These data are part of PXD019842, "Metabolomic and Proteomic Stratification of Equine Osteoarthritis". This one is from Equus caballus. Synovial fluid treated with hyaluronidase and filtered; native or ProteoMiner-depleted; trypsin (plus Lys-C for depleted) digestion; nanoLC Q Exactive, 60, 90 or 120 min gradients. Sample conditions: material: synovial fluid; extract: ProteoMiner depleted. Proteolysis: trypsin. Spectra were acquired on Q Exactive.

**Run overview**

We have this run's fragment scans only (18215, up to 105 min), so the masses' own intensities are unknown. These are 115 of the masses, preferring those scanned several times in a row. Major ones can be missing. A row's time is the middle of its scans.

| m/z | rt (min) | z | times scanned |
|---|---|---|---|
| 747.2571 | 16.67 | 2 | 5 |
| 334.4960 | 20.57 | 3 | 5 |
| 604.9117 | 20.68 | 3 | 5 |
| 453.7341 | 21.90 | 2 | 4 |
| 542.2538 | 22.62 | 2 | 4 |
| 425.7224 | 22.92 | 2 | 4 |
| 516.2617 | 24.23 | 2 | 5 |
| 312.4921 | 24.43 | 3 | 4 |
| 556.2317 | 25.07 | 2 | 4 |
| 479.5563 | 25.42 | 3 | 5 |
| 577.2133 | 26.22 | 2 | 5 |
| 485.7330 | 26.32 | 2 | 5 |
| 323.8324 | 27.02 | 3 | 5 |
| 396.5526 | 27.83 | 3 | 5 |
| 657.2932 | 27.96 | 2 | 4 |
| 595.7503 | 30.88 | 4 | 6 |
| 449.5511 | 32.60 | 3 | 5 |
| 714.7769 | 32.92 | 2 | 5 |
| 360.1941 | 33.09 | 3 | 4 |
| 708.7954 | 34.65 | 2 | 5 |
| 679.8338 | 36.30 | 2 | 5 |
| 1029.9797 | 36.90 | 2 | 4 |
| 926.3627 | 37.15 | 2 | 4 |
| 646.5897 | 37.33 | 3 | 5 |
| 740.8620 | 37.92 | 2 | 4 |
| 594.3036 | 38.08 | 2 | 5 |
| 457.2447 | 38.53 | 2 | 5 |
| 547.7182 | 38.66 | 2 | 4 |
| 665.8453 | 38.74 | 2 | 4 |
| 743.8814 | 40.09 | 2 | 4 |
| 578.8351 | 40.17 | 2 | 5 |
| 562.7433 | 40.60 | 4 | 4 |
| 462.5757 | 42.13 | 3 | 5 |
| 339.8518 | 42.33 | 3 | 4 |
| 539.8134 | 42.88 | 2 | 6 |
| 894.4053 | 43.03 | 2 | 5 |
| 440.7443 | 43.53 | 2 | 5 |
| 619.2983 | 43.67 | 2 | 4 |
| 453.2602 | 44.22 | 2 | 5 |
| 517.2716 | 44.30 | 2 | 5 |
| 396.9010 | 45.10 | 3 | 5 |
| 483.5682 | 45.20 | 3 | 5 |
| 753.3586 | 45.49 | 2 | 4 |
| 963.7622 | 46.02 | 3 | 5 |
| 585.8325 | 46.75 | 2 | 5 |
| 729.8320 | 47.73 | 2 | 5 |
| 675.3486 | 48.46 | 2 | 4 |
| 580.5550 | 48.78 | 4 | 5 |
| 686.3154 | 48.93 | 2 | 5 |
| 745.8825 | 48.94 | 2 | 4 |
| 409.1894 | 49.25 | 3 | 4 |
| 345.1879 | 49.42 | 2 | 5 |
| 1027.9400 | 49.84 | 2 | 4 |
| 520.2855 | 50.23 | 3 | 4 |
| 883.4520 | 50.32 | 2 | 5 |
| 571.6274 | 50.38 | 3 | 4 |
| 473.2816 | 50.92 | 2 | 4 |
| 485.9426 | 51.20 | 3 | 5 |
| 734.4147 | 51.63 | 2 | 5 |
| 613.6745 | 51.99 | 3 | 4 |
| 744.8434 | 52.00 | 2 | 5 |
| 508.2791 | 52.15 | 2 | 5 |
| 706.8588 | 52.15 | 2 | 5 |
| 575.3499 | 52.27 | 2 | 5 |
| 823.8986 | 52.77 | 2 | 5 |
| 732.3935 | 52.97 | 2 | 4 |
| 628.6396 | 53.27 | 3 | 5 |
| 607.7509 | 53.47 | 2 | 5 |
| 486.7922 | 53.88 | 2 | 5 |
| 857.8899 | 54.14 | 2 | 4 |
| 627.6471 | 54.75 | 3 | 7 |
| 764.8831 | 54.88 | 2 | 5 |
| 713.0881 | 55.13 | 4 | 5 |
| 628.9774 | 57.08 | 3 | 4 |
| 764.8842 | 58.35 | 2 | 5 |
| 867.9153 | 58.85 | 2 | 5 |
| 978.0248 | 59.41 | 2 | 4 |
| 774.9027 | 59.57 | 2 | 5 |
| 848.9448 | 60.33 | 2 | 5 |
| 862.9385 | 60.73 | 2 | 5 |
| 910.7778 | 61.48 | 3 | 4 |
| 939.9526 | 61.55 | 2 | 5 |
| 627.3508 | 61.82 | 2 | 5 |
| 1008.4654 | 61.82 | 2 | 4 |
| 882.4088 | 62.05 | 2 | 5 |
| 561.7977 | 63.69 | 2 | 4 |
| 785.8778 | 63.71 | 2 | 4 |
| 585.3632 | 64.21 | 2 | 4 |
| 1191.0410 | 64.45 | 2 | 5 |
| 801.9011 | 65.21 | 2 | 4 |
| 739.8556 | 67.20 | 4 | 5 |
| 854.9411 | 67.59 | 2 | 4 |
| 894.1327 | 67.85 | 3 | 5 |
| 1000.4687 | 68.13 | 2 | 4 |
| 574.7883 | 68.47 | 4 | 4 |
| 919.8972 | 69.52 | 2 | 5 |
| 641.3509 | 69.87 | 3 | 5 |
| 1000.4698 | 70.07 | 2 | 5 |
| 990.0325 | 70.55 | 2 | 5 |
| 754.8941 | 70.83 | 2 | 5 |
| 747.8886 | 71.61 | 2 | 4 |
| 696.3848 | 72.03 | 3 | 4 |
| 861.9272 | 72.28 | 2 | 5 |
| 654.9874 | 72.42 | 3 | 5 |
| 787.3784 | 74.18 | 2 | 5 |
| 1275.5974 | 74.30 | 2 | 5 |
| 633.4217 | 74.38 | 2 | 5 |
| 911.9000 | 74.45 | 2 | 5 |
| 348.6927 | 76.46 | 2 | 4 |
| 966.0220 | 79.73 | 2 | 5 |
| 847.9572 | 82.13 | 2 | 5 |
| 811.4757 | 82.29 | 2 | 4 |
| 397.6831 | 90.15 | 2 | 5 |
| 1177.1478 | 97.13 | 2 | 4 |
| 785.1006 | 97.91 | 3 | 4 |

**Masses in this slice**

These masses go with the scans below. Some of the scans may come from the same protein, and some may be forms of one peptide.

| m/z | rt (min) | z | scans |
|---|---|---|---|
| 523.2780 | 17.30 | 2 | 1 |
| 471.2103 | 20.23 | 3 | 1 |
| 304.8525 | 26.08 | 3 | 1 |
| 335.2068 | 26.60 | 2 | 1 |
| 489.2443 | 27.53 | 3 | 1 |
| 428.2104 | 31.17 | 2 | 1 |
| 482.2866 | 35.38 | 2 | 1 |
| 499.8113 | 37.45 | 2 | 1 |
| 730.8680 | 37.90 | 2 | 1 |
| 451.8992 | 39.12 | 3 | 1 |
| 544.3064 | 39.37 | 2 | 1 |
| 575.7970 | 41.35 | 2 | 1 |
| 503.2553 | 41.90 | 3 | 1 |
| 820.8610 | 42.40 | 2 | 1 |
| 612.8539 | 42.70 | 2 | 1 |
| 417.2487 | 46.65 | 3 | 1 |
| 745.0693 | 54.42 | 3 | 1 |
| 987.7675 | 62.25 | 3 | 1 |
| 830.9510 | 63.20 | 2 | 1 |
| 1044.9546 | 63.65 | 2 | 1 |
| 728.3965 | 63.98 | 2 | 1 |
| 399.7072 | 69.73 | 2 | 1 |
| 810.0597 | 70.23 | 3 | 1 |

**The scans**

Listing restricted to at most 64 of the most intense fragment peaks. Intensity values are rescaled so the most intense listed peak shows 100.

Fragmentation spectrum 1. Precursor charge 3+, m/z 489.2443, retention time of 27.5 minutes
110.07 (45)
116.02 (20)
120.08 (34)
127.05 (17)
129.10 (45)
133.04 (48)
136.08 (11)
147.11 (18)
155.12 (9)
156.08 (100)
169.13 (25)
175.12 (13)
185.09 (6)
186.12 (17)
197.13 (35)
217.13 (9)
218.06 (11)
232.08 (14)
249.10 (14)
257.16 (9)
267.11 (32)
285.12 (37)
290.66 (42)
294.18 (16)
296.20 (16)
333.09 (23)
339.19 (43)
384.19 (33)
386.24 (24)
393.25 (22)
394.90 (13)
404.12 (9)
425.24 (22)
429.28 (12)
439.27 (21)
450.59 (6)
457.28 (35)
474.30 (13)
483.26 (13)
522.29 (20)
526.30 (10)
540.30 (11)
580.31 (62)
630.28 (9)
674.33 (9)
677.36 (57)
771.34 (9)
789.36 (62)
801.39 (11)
Leading candidate: KGTVAC[Carbamidomethyl]GDPPVVEH, 99%
From: Aggrecan core protein (ACAN, F7C3C6)
Marked peaks:
110.07	immonium H
133.04	immonium C(cam)
156.08	y_1+
169.13	int(PV-CO)
186.12	b_2+
197.13	int(PV)
218.06	int(C[Carbamidomethyl]G)
232.08	int(AC[Carbamidomethyl])
267.11	y_2-H2O+
285.12	y_2+
290.66	y_5++
294.18	int(PPV)
296.20	int(PVV)
333.09	int(C[Carbamidomethyl]GD)
339.19	y_6++
384.19	y_3+
386.24	b_4+
393.25	int(PPVV)
404.12	int(AC[Carbamidomethyl]GD)
425.24	int(PVVE)
429.28	a_5+
439.27	b_5-H2O+
457.28	b_5+
483.26	y_4+
522.29	int(PPVVE)
580.31	y_5+
674.33	b_7+
677.36	y_6+
771.34	b_8-H2O+
789.36	b_8+

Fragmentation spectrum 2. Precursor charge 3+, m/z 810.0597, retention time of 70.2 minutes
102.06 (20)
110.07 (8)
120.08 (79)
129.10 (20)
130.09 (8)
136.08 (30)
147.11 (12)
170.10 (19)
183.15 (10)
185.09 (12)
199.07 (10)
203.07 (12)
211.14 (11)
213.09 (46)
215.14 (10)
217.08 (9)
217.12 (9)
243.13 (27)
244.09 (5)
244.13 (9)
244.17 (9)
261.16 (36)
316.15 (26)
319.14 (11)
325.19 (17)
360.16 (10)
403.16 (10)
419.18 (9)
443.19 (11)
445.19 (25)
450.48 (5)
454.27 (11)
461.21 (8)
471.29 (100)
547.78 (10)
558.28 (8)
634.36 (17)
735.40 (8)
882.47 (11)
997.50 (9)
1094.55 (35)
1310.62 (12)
Leading candidate: SDIEIENGFISEPDFTYPLNK, 99%
From: Complement factor H (CFH, F7E3H8)
Marked peaks:
102.06	immonium E
120.08	immonium F
129.10	y_1-H2O+
130.09	y_1-NH3+
136.08	immonium Y
147.11	y_1+
183.15	int(PL-CO)
185.09	int(PD-CO)
199.07	int(SE-H2O)
203.07	b_2+
211.14	int(PL)
213.09	int(PD)
215.14	int(IE-CO)
217.08	int(SE)
243.13	int(IE)
244.09	int(EN)
244.13	y_2-NH3+
261.16	y_2+
316.15	b_3+
319.14	int(NGF)
325.19	int(PLN)
360.16	int(PDF)
445.19	b_4+
454.27	y_4-NH3+
461.21	int(PDFT)
471.29	y_4+
547.78	y_9++
558.28	b_5+
634.36	y_5+
735.40	y_6+
882.47	y_7+
997.50	y_8+
1094.55	y_9+
1310.62	y_11+

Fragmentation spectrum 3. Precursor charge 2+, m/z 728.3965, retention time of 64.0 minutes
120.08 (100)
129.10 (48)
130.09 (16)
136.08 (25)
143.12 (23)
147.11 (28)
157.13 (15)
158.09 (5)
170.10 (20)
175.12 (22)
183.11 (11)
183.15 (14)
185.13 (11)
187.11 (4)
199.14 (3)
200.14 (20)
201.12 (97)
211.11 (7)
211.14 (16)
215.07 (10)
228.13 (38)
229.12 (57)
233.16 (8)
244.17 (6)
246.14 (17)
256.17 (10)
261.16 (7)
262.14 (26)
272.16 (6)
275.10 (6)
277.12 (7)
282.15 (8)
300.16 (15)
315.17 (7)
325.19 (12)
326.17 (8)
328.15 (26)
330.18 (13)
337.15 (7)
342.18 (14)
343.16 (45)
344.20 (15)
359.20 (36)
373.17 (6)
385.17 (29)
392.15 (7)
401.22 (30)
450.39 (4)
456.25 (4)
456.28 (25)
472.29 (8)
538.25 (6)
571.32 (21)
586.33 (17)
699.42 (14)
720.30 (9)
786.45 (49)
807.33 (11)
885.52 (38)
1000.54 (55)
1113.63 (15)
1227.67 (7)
Leading candidate: DLNLDVSINLPSR, 99%
From: Complement C3 (C3, A0A9L0RG95)
Marked peaks:
158.09	y_1-NH3+
175.12	y_1+
201.12	a_2+
211.11	b_2-H2O+
229.12	b_2+
315.17	a_3+
325.19	int(NLP)
342.18	y_3-NH3+
343.16	b_3+
359.20	y_3+
456.25	b_4+
472.29	y_4+
586.33	y_5+
699.42	y_6+
786.45	y_7+
885.52	y_8+
1000.54	y_9+
1113.63	y_10+
1227.67	y_11+

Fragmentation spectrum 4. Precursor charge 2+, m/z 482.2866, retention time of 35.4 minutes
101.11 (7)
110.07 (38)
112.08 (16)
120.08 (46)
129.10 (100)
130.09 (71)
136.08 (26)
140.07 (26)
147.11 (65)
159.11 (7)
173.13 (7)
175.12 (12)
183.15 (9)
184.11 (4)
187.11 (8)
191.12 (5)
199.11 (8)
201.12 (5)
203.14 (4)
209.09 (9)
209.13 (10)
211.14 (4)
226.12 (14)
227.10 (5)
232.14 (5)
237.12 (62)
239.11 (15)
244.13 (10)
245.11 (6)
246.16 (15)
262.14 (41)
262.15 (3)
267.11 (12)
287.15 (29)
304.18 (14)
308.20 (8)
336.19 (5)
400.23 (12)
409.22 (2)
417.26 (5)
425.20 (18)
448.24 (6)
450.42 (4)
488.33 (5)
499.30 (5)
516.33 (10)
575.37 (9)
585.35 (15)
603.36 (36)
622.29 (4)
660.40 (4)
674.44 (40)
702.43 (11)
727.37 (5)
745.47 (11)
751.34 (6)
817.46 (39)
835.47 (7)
Leading candidate: FRIVSVDK, 99%
From: Alpha-2-macroglobulin (A2M, F6QAD8)
Marked peaks:
101.11	immonium K
120.08	immonium F
129.10	y_1-H2O+
130.09	y_1-NH3+
147.11	y_1+
159.11	int(VS-CO)
187.11	int(VS)
244.13	y_2-H2O+
245.11	y_2-NH3+
262.14	y_2+
287.15	b_2-NH3+
304.18	b_2+
400.23	b_3-NH3+
417.26	b_3+
448.24	y_4+
488.33	a_4+
499.30	b_4-NH3+
516.33	b_4+
575.37	a_5+
585.35	b_5-H2O+
603.36	b_5+
660.40	y_6+
674.44	a_6+
702.43	b_6+
817.46	b_7+

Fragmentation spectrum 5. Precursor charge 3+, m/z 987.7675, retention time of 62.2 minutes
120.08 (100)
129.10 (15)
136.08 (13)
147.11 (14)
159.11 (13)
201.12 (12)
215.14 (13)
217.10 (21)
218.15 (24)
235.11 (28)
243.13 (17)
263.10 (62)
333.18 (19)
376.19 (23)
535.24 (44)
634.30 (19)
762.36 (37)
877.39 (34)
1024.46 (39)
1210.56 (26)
Leading candidate: FDLESDTYC[Carbamidomethyl]RYDSVSVFN[Deamidated]GAVSDDAK, 90%
From: Procollagen C-endopeptidase enhancer (PCOLCE, F6WZ69)
Marked peaks:
120.08	immonium F
129.10	y_1-H2O+
136.08	immonium Y
147.11	y_1+
201.12	y_2-NH3+
215.14	int(LE-CO)
218.15	y_2+
235.11	a_2+
243.13	int(LE)
263.10	b_2+
333.18	y_3+
376.19	b_3+
535.24	y_5+
634.30	y_6+
762.36	y_8+
877.39	y_9+
1024.46	y_10+
1210.56	y_12+

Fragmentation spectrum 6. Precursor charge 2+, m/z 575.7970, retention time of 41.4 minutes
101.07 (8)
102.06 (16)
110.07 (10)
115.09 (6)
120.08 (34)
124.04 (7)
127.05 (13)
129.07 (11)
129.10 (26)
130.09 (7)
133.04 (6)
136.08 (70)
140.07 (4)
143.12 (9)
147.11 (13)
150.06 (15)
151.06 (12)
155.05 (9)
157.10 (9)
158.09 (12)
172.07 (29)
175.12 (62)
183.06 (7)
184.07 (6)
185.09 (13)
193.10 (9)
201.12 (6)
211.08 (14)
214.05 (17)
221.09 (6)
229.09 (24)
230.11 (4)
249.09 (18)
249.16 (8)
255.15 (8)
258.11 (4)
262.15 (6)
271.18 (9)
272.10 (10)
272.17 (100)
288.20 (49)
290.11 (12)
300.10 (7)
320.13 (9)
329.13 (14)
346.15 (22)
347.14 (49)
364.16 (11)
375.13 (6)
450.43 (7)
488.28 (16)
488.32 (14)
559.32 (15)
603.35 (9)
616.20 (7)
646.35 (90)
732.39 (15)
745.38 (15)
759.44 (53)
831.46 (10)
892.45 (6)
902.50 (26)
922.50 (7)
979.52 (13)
Leading candidate: TM[Oxidation]AVEDIISR, 99%
From: Complement C8 alpha chain (C8A, A0A5F5PQS3)
Marked peaks:
102.06	immonium E
158.09	y_1-NH3+
175.12	y_1+
185.09	b_2-CH4SO+
221.09	a_2+
249.09	b_2+
262.15	y_2+
320.13	b_3+
488.32	y_4+
603.35	y_5+
732.39	y_6+
831.46	y_7+
902.50	y_8+

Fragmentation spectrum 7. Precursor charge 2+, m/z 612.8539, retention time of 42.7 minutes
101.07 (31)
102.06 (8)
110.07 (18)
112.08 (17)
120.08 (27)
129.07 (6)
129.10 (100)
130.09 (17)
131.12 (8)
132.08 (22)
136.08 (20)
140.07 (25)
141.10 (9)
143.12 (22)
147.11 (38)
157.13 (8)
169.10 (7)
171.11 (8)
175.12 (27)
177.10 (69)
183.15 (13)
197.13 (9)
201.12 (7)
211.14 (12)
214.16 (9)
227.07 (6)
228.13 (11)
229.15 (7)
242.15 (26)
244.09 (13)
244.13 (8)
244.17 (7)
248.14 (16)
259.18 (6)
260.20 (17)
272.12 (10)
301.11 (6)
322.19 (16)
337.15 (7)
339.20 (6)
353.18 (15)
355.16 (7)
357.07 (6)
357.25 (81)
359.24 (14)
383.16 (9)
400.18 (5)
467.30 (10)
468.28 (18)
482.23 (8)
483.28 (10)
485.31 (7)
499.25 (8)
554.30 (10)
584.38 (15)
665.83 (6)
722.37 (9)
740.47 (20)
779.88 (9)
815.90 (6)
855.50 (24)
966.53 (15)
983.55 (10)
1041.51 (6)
Leading candidate: AGIQDGVVQPLK, 99%
From: Fatty acid synthase (FASN, F7DDN1)
Marked peaks:
101.07	a_2+
129.07	b_2+
129.10	y_1-H2O+
130.09	y_1-NH3+
147.11	y_1+
214.16	a_3+
242.15	b_3+
260.20	y_2+
272.12	int(DGV)
301.11	int(QDG)
339.20	int(QPL)
353.18	b_4-NH3+
357.25	y_3+
400.18	int(QDGV)
467.30	y_4-H2O+
468.28	y_4-NH3+
483.28	y_9-H2O++
485.31	y_4+
584.38	y_5+
740.47	y_7+
855.50	y_8+
966.53	y_9-NH3+
983.55	y_9+

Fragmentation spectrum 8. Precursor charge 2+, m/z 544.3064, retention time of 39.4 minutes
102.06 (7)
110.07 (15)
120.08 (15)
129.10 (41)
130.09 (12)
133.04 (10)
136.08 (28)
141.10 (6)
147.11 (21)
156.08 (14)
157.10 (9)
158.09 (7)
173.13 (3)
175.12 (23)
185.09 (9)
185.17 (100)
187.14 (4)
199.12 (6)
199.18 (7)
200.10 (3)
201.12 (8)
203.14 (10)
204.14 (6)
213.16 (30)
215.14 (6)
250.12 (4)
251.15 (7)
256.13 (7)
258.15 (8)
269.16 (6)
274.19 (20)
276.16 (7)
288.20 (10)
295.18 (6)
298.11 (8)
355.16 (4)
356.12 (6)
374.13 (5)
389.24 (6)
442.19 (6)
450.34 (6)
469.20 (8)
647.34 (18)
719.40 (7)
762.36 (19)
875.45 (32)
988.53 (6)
Leading candidate: VILDGNSLEK, 99%
From: Prostaglandin reductase 2 (PTGR2, F6T1P0)
Marked peaks:
102.06	immonium E
129.10	y_1-H2O+
130.09	y_1-NH3+
147.11	y_1+
173.13	int(SL-CO)
185.17	a_2+
201.12	int(SL)
213.16	b_2+
258.15	y_2-H2O+
276.16	y_2+
374.13	int(DGNS)
389.24	y_3+
647.34	y_6+
762.36	y_7+
875.45	y_8+
988.53	y_9+

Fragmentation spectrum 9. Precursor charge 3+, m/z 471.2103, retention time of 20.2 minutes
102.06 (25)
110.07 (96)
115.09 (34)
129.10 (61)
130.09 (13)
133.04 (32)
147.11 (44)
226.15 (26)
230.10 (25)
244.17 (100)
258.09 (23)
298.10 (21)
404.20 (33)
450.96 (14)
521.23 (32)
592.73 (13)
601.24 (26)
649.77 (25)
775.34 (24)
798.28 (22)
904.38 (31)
Leading candidate: LPC[Carbamidomethyl]HENQEC[Carbamidomethyl]PK, 99%
From: Fibulin-1 (FBLN1, A0A5F5PHD4)
Marked peaks:
102.06	immonium E
110.07	immonium H
129.10	y_1-H2O+
130.09	y_1-NH3+
133.04	immonium C(cam)
147.11	y_1+
226.15	y_2-H2O+
230.10	int(PC[Carbamidomethyl]-CO)
244.17	y_2+
258.09	int(PC[Carbamidomethyl])
298.10	int(C[Carbamidomethyl]H)
404.20	y_3+
521.23	y_8++
592.73	y_9-NH3++
601.24	y_9++
649.77	y_10++
775.34	y_6+
904.38	y_7+

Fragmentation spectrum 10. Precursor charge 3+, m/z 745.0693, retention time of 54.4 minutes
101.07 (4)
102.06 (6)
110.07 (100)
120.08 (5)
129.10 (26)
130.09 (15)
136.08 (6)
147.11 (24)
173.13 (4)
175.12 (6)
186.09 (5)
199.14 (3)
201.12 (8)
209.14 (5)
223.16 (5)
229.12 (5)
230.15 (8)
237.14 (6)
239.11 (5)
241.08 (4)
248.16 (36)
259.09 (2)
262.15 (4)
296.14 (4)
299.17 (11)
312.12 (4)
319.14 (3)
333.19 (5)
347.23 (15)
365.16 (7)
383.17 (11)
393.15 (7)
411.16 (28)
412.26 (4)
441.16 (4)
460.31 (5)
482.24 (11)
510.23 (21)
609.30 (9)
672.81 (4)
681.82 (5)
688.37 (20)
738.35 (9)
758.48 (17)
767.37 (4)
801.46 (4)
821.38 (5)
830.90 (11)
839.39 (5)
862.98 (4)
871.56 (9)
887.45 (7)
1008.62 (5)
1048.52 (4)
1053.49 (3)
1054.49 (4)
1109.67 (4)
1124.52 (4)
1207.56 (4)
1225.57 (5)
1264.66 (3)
Leading candidate: DGTHVVETVDATHIGQLIVTK, 99%
From: Coagulation factor XIII A chain (F13A1, F6UZI2)
Marked peaks:
101.07	immonium Q
102.06	immonium E
110.07	immonium H
129.10	y_1-H2O+
130.09	y_1-NH3+
147.11	y_1+
173.13	int(TV-CO)
186.09	int(GQ)
199.14	int(VV)
201.12	int(TV)
209.14	int(HV-CO)
229.12	int(VE)
230.15	y_2-H2O+
237.14	int(HV)
239.11	int(TH)
248.16	y_2+
296.14	int(GTH)
299.17	int(IGQ)
347.23	y_3+
383.17	a_4+
393.15	b_4-H2O+
411.16	b_4+
412.26	int(IGQL)
460.31	y_4+
482.24	a_5+
510.23	b_5+
609.30	b_6+
672.81	b_13-H2O++
681.82	b_13++
738.35	b_7+
758.48	y_7+
821.38	b_8-H2O+
830.90	b_16++
839.39	b_8+
871.56	y_8+
887.45	b_17++
1008.62	y_9+
1053.49	b_10+
1054.49	b_10+ M+1
1109.67	y_10+
1124.52	b_11+
1207.56	b_12-H2O+
1225.57	b_12+

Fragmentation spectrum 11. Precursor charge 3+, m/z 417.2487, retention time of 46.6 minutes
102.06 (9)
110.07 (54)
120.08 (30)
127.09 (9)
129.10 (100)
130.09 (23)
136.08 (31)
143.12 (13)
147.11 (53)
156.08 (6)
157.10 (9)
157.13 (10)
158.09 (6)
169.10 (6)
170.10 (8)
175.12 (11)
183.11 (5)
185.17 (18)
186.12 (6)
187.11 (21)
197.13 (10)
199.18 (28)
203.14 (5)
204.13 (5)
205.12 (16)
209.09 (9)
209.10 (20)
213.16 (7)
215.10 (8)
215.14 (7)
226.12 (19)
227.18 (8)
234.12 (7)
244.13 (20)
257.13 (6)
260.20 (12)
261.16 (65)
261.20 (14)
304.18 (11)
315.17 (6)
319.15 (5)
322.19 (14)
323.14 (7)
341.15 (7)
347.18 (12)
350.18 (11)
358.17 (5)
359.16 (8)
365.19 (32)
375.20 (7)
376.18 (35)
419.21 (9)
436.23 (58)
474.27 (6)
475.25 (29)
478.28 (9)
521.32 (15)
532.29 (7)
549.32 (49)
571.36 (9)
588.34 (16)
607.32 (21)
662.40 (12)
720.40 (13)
Leading candidate: NLHALILVN[Deamidated]NK, 95%
From: Decorin (DCN, O46542)
Marked peaks:
110.07	immonium H
129.10	y_1-H2O+
130.09	y_1-NH3+
147.11	y_1+
185.17	int(LV-CO)
187.11	int(VN[Deamidated]-CO)
199.18	int(LI-CO)
209.10	int(HA)
213.16	int(LV)
215.10	int(VN[Deamidated])
227.18	int(LI)
244.13	y_2-NH3+
261.16	y_2+
322.19	int(LHA)
347.18	b_3-H2O+
358.17	y_3-H2O+
359.16	y_3-NH3+
365.19	b_3+
376.18	y_3+
419.21	b_4-NH3+
436.23	b_4+
475.25	y_4+
521.32	a_5+
532.29	b_5-NH3+
549.32	b_5+
588.34	y_5+
662.40	b_6+

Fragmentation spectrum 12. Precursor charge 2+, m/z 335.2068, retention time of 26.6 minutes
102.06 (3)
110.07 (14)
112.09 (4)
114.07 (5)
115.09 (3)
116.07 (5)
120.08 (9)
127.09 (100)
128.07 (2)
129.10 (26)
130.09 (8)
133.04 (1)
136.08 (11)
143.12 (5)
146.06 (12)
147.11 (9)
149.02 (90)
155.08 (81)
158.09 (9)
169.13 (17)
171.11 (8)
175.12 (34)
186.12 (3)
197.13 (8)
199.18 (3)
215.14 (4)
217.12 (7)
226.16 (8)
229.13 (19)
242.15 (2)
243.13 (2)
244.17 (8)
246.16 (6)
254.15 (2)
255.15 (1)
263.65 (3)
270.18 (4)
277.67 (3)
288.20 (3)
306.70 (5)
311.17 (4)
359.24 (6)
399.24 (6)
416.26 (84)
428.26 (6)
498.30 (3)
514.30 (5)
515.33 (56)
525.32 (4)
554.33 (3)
Leading candidate: GPVGLAR, 99%
From: C4a anaphylatoxin (LOC100059239, A0A9L0R7H5)
Marked peaks:
112.09	immonium R-NH3
127.09	a_2+
143.12	int(GL-CO)
155.08	b_2+
158.09	y_1-NH3+
169.13	int(PV-CO)
171.11	int(GL)
175.12	y_1+
197.13	int(PV)
226.16	a_3+
229.13	y_2-NH3+
242.15	int(GLA)
246.16	y_2+
254.15	b_3+
270.18	int(VGL)
306.70	y_6++
311.17	b_4+
359.24	y_3+
399.24	y_4-NH3+
416.26	y_4+
498.30	y_5-NH3+
515.33	y_5+

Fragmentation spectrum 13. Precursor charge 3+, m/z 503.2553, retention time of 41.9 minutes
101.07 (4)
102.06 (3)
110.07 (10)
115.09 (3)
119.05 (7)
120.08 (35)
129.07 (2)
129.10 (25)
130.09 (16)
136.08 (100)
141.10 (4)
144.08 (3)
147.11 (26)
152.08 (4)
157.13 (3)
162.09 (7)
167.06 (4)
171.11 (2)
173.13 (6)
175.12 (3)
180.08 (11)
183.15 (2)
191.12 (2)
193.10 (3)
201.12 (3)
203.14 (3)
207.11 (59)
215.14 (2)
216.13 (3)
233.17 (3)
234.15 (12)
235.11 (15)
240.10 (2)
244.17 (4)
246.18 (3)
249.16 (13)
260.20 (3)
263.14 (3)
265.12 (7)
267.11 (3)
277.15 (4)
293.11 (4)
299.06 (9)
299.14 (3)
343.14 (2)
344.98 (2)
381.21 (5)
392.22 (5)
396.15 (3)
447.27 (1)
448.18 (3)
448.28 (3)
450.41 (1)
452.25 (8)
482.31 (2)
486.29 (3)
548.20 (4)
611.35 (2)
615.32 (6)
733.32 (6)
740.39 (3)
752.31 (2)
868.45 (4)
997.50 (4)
Leading candidate: SFLYEQEEHVVK, 99%
From: IQ motif containing GTPase activating protein 2 (IQGAP2, F6V6L8)
Marked peaks:
101.07	immonium Q
102.06	immonium E
110.07	immonium H
120.08	immonium F
129.10	y_1-H2O+
130.09	y_1-NH3+
136.08	immonium Y
147.11	y_1+
173.13	y_3++
207.11	a_2+
235.11	b_2+
246.18	y_2+
249.16	int(LY-CO)
265.12	int(YE-CO)
267.11	int(EH)
277.15	int(LY)
293.11	int(YE)
396.15	int(EEH)
482.31	y_4+
611.35	y_5+
740.39	y_6+
868.45	y_7+
997.50	y_8+

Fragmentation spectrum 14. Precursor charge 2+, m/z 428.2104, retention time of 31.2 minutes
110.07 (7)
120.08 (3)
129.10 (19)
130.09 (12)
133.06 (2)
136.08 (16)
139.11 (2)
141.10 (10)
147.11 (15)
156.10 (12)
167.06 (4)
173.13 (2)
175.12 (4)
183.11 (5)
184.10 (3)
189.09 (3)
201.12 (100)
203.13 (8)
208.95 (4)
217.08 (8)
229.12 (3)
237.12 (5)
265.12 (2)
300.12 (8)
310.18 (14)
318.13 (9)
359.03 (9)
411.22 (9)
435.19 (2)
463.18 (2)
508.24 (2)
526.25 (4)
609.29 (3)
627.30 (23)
Leading candidate: DITDTYK, 90%
From: Coagulation factor XIII A chain (F13A1, F6UZI2)
Marked peaks:
129.10	y_1-H2O+
130.09	y_1-NH3+
136.08	immonium Y
147.11	y_1+
189.09	int(TD-CO)
201.12	a_2+
217.08	int(TD)
229.12	b_2+
237.12	int(TY-CO)
265.12	int(TY)
300.12	int(TDT-H2O)
310.18	y_2+
318.13	int(TDT)
411.22	y_3+
508.24	y_4-H2O+
526.25	y_4+
609.29	y_5-H2O+
627.30	y_5+

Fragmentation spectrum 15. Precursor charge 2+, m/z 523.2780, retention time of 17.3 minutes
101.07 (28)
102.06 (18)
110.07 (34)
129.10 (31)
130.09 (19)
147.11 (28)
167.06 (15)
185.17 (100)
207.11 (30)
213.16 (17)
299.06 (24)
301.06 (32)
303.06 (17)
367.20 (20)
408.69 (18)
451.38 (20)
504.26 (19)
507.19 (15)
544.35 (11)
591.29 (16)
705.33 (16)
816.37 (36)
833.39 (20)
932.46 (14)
Leading candidate: IVQNSHGYK, 99%
From: UDP-glucose 6-dehydrogenase (UGDH, A0A3Q2HZR9)
Marked peaks:
101.07	immonium Q
110.07	immonium H
129.10	y_1-H2O+
130.09	y_1-NH3+
147.11	y_1+
185.17	a_2+
213.16	b_2+
367.20	y_3+
408.69	y_7-NH3++
504.26	y_4+
591.29	y_5+
705.33	y_6+
816.37	y_7-NH3+
833.39	y_7+
932.46	y_8+

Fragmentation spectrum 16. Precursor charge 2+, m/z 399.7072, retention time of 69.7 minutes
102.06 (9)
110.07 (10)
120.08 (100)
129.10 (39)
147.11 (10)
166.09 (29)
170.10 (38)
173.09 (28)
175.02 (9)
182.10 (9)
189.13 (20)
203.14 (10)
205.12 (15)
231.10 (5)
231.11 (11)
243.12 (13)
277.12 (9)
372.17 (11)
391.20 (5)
Leading candidate: unidentified

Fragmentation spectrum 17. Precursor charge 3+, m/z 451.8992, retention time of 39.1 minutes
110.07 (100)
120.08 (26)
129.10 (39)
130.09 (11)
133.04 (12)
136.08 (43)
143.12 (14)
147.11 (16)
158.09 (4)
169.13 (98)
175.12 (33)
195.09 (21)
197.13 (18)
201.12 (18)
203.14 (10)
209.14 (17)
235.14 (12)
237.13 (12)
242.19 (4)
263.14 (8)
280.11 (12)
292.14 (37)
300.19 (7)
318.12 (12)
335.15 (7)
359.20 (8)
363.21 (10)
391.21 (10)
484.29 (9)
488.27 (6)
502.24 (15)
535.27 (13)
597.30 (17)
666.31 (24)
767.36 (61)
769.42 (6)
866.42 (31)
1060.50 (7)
Leading candidate: PVPGHVTMSIC[Carbamidomethyl]R, 99%
From: Alpha-2-macroglobulin (A2M, F6QAD8)
Marked peaks:
110.07	immonium H
133.04	immonium C(cam)
158.09	y_1-NH3+
169.13	a_2+
175.12	y_1+
195.09	int(GH)
197.13	b_2+
201.12	int(VT)
209.14	int(HV-CO)
237.13	int(HV)
292.14	int(PGH)
318.12	y_2-NH3+
335.15	y_2+
391.21	int(VPGH)
488.27	b_5+
502.24	y_8++
535.27	y_4+
666.31	y_5+
767.36	y_6+
866.42	y_7+
1060.50	y_9+

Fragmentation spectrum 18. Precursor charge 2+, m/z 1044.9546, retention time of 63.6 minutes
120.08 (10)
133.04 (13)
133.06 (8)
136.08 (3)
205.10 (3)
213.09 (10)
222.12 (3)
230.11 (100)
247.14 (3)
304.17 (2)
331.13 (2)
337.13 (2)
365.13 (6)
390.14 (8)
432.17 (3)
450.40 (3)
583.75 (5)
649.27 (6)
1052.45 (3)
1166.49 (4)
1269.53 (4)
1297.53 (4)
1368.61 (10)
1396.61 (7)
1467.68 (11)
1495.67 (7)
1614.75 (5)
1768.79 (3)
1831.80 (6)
Leading candidate: C[Carbamidomethyl]RDLGSFSENMVVFGC[Carbamidomethyl]PN, 98%
From: Complement C3 (C3, A0A9L0RG95)
Marked peaks:
120.08	immonium F
133.04	a_1+
133.06	y_1+
205.10	int(FG)
213.09	y_2-NH3+
230.11	y_2+
247.14	int(VF)
304.17	int(VFG)
331.13	int(SEN)
365.13	int(FGC[Carbamidomethyl])
390.14	y_3+
432.17	b_3+
583.75	b_10++
649.27	b_11++
1052.45	b_9+
1166.49	b_10+
1269.53	a_11+
1297.53	b_11+
1368.61	a_12+
1396.61	b_12+
1467.68	a_13+
1495.67	b_13+

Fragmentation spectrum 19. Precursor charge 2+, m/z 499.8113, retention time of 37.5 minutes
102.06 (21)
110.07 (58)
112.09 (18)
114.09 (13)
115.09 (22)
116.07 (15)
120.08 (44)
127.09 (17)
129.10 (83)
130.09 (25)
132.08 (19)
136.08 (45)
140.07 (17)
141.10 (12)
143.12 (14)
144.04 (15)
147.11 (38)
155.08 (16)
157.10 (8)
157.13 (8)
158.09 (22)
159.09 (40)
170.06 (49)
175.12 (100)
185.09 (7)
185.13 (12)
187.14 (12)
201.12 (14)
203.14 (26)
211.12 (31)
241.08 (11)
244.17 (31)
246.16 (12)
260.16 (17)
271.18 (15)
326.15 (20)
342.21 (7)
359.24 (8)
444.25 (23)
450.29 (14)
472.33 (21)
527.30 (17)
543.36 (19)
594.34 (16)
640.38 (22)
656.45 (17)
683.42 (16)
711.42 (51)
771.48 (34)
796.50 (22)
Leading candidate: ARDLALAIR, 99%
From: Macrophage-capping protein (CAPG, A0A3Q2H7R9)
Marked peaks:
112.09	immonium R-NH3
158.09	y_1-NH3+
175.12	y_1+
211.12	b_2-NH3+
271.18	y_2-NH3+
326.15	b_3-NH3+
342.21	y_3-NH3+
359.24	y_3+
472.33	y_4+
527.30	b_5+
543.36	y_5+
640.38	b_6+
656.45	y_6+
683.42	a_7+
711.42	b_7+
771.48	y_7+

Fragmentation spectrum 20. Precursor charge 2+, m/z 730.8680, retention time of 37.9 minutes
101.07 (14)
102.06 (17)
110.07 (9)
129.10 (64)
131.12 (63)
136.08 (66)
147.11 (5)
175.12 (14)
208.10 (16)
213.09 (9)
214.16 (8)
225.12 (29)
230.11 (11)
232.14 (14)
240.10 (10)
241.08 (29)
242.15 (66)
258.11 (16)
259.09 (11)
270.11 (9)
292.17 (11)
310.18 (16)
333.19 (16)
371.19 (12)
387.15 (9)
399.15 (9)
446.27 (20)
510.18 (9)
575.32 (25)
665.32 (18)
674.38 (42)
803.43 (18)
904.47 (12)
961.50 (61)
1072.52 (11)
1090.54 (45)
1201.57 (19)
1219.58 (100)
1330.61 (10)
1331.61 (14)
Leading candidate: IQEEGTEVELTGR, 99%
From: Alpha-2-macroglobulin (A2M, F6RI47)
Marked peaks:
101.07	immonium Q
102.06	immonium E
175.12	y_1+
214.16	a_2+
225.12	b_2-NH3+
230.11	int(QE-CO)
232.14	y_2+
240.10	int(QE-H2O)
241.08	int(EE-H2O)
242.15	b_2+
258.11	int(QE)
259.09	int(EE)
333.19	y_3+
371.19	b_3+
387.15	int(QEE)
446.27	y_4+
575.32	y_5+
665.32	y_12-H2O++
674.38	y_6+
803.43	y_7+
904.47	y_8+
961.50	y_9+
1072.52	y_10-H2O+
1090.54	y_10+
1201.57	y_11-H2O+
1219.58	y_11+
1330.61	y_12-NH3+
1331.61	y_12-NH3+ M+1

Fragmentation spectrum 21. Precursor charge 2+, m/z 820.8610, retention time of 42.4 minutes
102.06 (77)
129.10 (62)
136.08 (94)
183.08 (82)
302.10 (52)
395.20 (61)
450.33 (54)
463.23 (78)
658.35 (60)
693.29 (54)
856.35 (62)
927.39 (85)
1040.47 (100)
Leading candidate: EAEDGVIAYDDC[Carbamidomethyl]GVK, 90%
From: Cold shock domain-containing protein E1 (CSDE1, F6QY89)
Marked peaks:
102.06	a_1+
129.10	y_1-H2O+
136.08	immonium Y
183.08	b_2-H2O+
302.10	int(EDG)
463.23	y_4+
693.29	y_6+
856.35	y_7+
927.39	y_8+
1040.47	y_9+

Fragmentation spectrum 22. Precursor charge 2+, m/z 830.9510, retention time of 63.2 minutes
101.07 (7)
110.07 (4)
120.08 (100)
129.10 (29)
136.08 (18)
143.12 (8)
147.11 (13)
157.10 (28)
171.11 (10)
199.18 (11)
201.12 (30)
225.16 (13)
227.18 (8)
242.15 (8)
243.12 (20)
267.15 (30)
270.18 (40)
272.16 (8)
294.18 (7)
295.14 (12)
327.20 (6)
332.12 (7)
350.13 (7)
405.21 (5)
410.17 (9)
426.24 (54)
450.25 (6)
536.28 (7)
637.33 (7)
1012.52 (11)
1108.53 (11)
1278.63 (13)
Leading candidate: GVLLGIDDLQTNQFK, 99%
From: IQ motif containing GTPase activating protein 2 (IQGAP2, F6V6L8)
Marked peaks:
101.07	immonium Q
120.08	immonium F
129.10	a_2+
143.12	int(LG-CO)
147.11	y_1+
157.10	b_2+
171.11	int(LG)
199.18	int(LL-CO)
227.18	int(LL)
242.15	int(LQ)
270.18	b_3+
294.18	y_2+
405.21	y_3-NH3+
536.28	y_4+
637.33	y_5+
1108.53	y_9+
1278.63	y_11+

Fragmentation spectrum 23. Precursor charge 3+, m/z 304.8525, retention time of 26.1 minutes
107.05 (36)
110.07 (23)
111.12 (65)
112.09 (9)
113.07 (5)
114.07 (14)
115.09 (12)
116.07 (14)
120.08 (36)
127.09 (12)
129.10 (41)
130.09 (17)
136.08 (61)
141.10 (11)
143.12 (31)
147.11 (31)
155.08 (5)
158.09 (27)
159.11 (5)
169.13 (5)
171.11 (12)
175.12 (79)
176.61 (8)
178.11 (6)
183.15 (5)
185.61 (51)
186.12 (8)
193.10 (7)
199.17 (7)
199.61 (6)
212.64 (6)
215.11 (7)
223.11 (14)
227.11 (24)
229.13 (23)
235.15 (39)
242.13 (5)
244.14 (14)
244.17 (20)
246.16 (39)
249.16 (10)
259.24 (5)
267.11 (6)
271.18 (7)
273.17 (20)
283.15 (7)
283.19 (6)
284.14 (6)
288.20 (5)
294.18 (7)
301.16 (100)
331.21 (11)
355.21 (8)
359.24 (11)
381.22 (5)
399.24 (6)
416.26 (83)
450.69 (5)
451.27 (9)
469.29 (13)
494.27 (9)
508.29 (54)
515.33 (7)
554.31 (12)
Compared with scan 12, the neutral mass is about 243.14 Da heavier. Shared peaks include that scan's y_1+, y_2+, y_3+, y_4+ and y_5+. Moved by the same mass: that scan's b_4+ to 554.31 (b_6+ here).
Leading candidate: SRGPVGLAR, 99%
From: C4a anaphylatoxin (LOC100059239, A0A9L0R7H5)
Marked peaks:
112.09	immonium R-NH3
158.09	y_1-NH3+
175.12	y_1+
199.61	b_4++
227.11	b_2-NH3+
229.13	y_2-NH3+
244.14	b_2+
246.16	y_2+
273.17	a_3+
283.15	b_3-H2O+
284.14	b_3-NH3+
301.16	b_3+
359.24	y_3+
399.24	y_4-NH3+
416.26	y_4+
515.33	y_5+
554.31	b_6+

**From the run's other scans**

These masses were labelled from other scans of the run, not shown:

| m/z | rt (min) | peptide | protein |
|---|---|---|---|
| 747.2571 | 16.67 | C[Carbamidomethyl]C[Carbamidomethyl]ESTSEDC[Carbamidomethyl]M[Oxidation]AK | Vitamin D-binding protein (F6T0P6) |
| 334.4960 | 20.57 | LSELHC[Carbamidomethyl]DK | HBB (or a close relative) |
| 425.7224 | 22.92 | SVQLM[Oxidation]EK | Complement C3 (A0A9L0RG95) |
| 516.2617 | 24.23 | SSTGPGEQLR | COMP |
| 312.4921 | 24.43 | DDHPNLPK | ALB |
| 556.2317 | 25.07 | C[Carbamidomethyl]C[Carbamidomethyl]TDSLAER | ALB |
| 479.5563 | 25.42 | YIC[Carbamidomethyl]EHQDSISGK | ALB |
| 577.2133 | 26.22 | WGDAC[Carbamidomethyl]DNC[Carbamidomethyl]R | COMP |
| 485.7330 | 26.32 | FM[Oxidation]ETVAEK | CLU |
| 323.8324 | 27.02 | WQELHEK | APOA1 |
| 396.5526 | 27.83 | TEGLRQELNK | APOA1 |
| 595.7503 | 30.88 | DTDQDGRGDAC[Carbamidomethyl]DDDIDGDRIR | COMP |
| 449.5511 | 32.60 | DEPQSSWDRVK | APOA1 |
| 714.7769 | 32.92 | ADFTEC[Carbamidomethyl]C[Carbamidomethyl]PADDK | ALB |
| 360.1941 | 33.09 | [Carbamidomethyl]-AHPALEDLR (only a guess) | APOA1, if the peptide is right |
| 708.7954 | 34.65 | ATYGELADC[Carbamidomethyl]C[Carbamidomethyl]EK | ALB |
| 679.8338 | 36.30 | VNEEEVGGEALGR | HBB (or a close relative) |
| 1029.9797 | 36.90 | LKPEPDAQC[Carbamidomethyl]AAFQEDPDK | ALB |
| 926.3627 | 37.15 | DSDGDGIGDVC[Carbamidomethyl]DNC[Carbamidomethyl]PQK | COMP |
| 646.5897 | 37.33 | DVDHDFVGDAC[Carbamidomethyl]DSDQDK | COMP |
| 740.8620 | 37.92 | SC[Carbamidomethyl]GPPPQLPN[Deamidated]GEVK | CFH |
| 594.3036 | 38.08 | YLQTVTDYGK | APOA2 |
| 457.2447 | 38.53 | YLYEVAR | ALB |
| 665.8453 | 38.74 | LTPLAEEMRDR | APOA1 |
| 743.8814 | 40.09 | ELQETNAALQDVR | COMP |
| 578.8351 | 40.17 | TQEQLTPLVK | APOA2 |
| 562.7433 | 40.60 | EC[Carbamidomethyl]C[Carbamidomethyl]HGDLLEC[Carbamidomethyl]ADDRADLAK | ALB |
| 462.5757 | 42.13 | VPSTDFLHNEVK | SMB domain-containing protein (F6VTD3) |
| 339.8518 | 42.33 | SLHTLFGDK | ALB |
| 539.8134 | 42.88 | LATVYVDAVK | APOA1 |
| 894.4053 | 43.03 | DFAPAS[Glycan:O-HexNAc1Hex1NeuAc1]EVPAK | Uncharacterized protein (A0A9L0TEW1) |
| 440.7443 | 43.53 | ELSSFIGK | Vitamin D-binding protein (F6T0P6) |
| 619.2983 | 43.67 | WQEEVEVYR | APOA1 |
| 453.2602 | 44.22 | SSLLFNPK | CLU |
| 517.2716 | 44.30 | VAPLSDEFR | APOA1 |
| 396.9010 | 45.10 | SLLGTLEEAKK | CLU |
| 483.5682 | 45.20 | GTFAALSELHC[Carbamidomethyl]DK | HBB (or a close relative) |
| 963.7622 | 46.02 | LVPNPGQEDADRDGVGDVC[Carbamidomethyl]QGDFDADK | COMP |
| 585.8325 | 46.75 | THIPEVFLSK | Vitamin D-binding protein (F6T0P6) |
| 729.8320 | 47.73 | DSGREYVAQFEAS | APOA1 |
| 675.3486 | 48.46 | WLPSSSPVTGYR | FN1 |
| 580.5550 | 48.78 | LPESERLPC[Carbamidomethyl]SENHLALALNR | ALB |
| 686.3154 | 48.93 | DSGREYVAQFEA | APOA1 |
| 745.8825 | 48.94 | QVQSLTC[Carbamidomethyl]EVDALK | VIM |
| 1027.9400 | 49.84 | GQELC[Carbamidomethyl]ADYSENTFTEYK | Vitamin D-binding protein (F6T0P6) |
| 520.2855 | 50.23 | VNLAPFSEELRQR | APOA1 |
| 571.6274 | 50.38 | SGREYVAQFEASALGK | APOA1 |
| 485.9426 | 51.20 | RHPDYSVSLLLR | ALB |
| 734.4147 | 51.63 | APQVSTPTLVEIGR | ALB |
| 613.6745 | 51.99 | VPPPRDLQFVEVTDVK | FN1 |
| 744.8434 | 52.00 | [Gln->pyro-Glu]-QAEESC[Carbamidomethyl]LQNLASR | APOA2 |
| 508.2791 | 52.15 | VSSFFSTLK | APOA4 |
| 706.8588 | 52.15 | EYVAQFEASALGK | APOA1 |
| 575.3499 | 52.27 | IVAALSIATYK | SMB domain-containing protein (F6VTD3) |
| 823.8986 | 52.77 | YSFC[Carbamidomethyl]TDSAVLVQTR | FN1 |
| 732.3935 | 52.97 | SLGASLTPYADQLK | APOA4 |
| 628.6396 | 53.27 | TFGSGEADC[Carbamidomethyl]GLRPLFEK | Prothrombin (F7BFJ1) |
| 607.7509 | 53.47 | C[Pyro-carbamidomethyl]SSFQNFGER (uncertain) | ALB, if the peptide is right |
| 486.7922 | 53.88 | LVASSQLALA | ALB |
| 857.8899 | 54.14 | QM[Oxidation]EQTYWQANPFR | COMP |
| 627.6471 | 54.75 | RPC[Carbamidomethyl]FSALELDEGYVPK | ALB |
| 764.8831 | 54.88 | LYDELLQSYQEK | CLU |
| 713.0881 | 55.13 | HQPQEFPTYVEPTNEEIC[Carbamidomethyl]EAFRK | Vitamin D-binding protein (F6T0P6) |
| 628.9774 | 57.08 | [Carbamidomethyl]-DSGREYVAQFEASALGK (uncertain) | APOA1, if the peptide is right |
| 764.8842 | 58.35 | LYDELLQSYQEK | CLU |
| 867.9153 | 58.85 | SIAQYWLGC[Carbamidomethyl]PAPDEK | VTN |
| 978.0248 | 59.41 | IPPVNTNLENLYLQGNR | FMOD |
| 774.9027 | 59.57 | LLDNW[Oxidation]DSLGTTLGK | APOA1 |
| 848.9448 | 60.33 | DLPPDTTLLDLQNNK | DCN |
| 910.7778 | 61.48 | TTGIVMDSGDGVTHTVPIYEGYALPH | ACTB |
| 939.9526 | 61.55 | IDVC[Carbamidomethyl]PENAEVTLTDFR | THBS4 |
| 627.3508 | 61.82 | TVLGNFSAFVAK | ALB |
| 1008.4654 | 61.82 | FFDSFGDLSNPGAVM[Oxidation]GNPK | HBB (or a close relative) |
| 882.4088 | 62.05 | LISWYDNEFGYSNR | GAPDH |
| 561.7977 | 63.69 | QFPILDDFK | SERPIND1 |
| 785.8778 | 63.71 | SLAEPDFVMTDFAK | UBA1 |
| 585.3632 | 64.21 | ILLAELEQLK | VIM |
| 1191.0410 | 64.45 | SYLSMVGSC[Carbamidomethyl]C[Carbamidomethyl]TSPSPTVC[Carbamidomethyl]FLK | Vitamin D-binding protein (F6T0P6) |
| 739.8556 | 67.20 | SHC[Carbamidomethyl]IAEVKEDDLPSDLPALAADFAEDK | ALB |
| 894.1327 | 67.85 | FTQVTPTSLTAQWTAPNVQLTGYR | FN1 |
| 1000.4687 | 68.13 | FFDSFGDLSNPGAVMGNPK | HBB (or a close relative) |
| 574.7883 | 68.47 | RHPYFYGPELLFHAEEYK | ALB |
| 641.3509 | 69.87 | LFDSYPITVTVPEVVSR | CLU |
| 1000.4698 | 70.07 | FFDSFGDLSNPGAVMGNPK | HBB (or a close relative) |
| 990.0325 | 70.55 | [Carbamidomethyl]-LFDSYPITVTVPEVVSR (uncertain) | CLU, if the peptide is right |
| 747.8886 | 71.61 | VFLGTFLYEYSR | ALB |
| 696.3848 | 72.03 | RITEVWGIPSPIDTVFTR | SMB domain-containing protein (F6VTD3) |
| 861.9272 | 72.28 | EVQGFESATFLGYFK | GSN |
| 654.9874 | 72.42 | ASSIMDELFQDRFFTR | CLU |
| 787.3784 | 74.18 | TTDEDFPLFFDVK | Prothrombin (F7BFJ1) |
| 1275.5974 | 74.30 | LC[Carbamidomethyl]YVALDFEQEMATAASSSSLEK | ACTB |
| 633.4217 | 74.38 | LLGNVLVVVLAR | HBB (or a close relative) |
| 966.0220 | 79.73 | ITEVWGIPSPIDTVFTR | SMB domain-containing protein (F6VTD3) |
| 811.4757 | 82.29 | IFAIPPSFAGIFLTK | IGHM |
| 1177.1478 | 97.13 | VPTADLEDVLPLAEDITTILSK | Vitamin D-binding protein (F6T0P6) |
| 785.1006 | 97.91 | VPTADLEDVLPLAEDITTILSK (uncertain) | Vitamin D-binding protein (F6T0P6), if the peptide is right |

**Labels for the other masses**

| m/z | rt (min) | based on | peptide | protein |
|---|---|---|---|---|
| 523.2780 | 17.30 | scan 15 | IVQNSHGYK | UGDH |
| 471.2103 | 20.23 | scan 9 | LPC[Carbamidomethyl]HENQEC[Carbamidomethyl]PK | FBLN1 |
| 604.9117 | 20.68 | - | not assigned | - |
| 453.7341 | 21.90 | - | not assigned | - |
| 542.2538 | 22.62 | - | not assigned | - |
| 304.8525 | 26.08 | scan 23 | SRGPVGLAR | C4a anaphylatoxin (A0A9L0R7H5) |
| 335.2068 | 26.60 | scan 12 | GPVGLAR | C4a anaphylatoxin (A0A9L0R7H5) |
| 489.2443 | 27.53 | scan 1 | KGTVAC[Carbamidomethyl]GDPPVVEH | ACAN |
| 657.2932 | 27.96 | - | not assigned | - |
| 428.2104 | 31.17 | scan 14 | DITDTYK | F13A1 |
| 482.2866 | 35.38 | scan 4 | FRIVSVDK | A2M |
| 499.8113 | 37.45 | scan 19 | ARDLALAIR | CAPG |
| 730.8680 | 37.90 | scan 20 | IQEEGTEVELTGR | A2M |
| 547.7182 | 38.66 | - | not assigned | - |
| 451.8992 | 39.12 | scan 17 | PVPGHVTMSIC[Carbamidomethyl]R | A2M |
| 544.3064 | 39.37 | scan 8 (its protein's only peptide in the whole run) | VILDGNSLEK | PTGR2 (rests on one peptide) |
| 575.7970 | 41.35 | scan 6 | TM[Oxidation]AVEDIISR | C8A |
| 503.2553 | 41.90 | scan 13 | SFLYEQEEHVVK | IQGAP2 |
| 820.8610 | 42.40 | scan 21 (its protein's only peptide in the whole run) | EAEDGVIAYDDC[Carbamidomethyl]GVK | CSDE1 (rests on one peptide) |
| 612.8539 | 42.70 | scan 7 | AGIQDGVVQPLK | FASN |
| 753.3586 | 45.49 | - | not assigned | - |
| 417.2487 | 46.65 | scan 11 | NLHALILVN[Deamidated]NK | DCN |
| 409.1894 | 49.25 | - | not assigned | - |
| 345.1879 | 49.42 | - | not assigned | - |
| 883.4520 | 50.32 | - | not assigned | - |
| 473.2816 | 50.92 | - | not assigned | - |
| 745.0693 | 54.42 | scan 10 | DGTHVVETVDATHIGQLIVTK | F13A1 |
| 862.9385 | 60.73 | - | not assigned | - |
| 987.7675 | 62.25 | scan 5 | FDLESDTYC[Carbamidomethyl]RYDSVSVFN[Deamidated]GAVSDDAK | PCOLCE |
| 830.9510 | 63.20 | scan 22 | GVLLGIDDLQTNQFK | IQGAP2 |
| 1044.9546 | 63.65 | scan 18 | C[Carbamidomethyl]RDLGSFSENMVVFGC[Carbamidomethyl]PN | Complement C3 (A0A9L0RG95) |
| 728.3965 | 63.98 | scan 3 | DLNLDVSINLPSR | Complement C3 (A0A9L0RG95) |
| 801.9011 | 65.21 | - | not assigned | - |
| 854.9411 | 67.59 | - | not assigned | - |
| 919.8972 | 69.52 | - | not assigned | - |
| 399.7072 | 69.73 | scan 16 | not assigned | - |
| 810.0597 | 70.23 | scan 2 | SDIEIENGFISEPDFTYPLNK | CFH |
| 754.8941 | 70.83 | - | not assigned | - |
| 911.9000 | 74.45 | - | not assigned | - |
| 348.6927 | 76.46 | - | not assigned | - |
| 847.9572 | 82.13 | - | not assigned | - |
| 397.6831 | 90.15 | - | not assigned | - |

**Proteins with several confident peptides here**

- Scans 3 and 18: 2 peptides of Complement C3 (C3, A0A9L0RG95). These scans cover residues 1364-1376 and 1719-1736 of its 1736 residues.
- Scans 4 and 17: 2 peptides of Alpha-2-macroglobulin (A2M, F6QAD8). These scans cover residues 146-153 and 259-270 of its 1467 residues.
- Scans 10 and 14: 2 peptides of Coagulation factor XIII A chain (F13A1, F6UZI2). These scans cover residues 448-468 and 477-483 of its 732 residues.
- Scans 12 and 23: 2 peptides of C4a anaphylatoxin (LOC100059239, A0A9L0R7H5). These scans cover residues 748-756 of its 1744 residues.
- Scans 13 and 22: 2 peptides of IQ motif containing GTPase activating protein 2 (IQGAP2, F6V6L8). These scans cover residues 684-695 and 1489-1503 of its 1574 residues.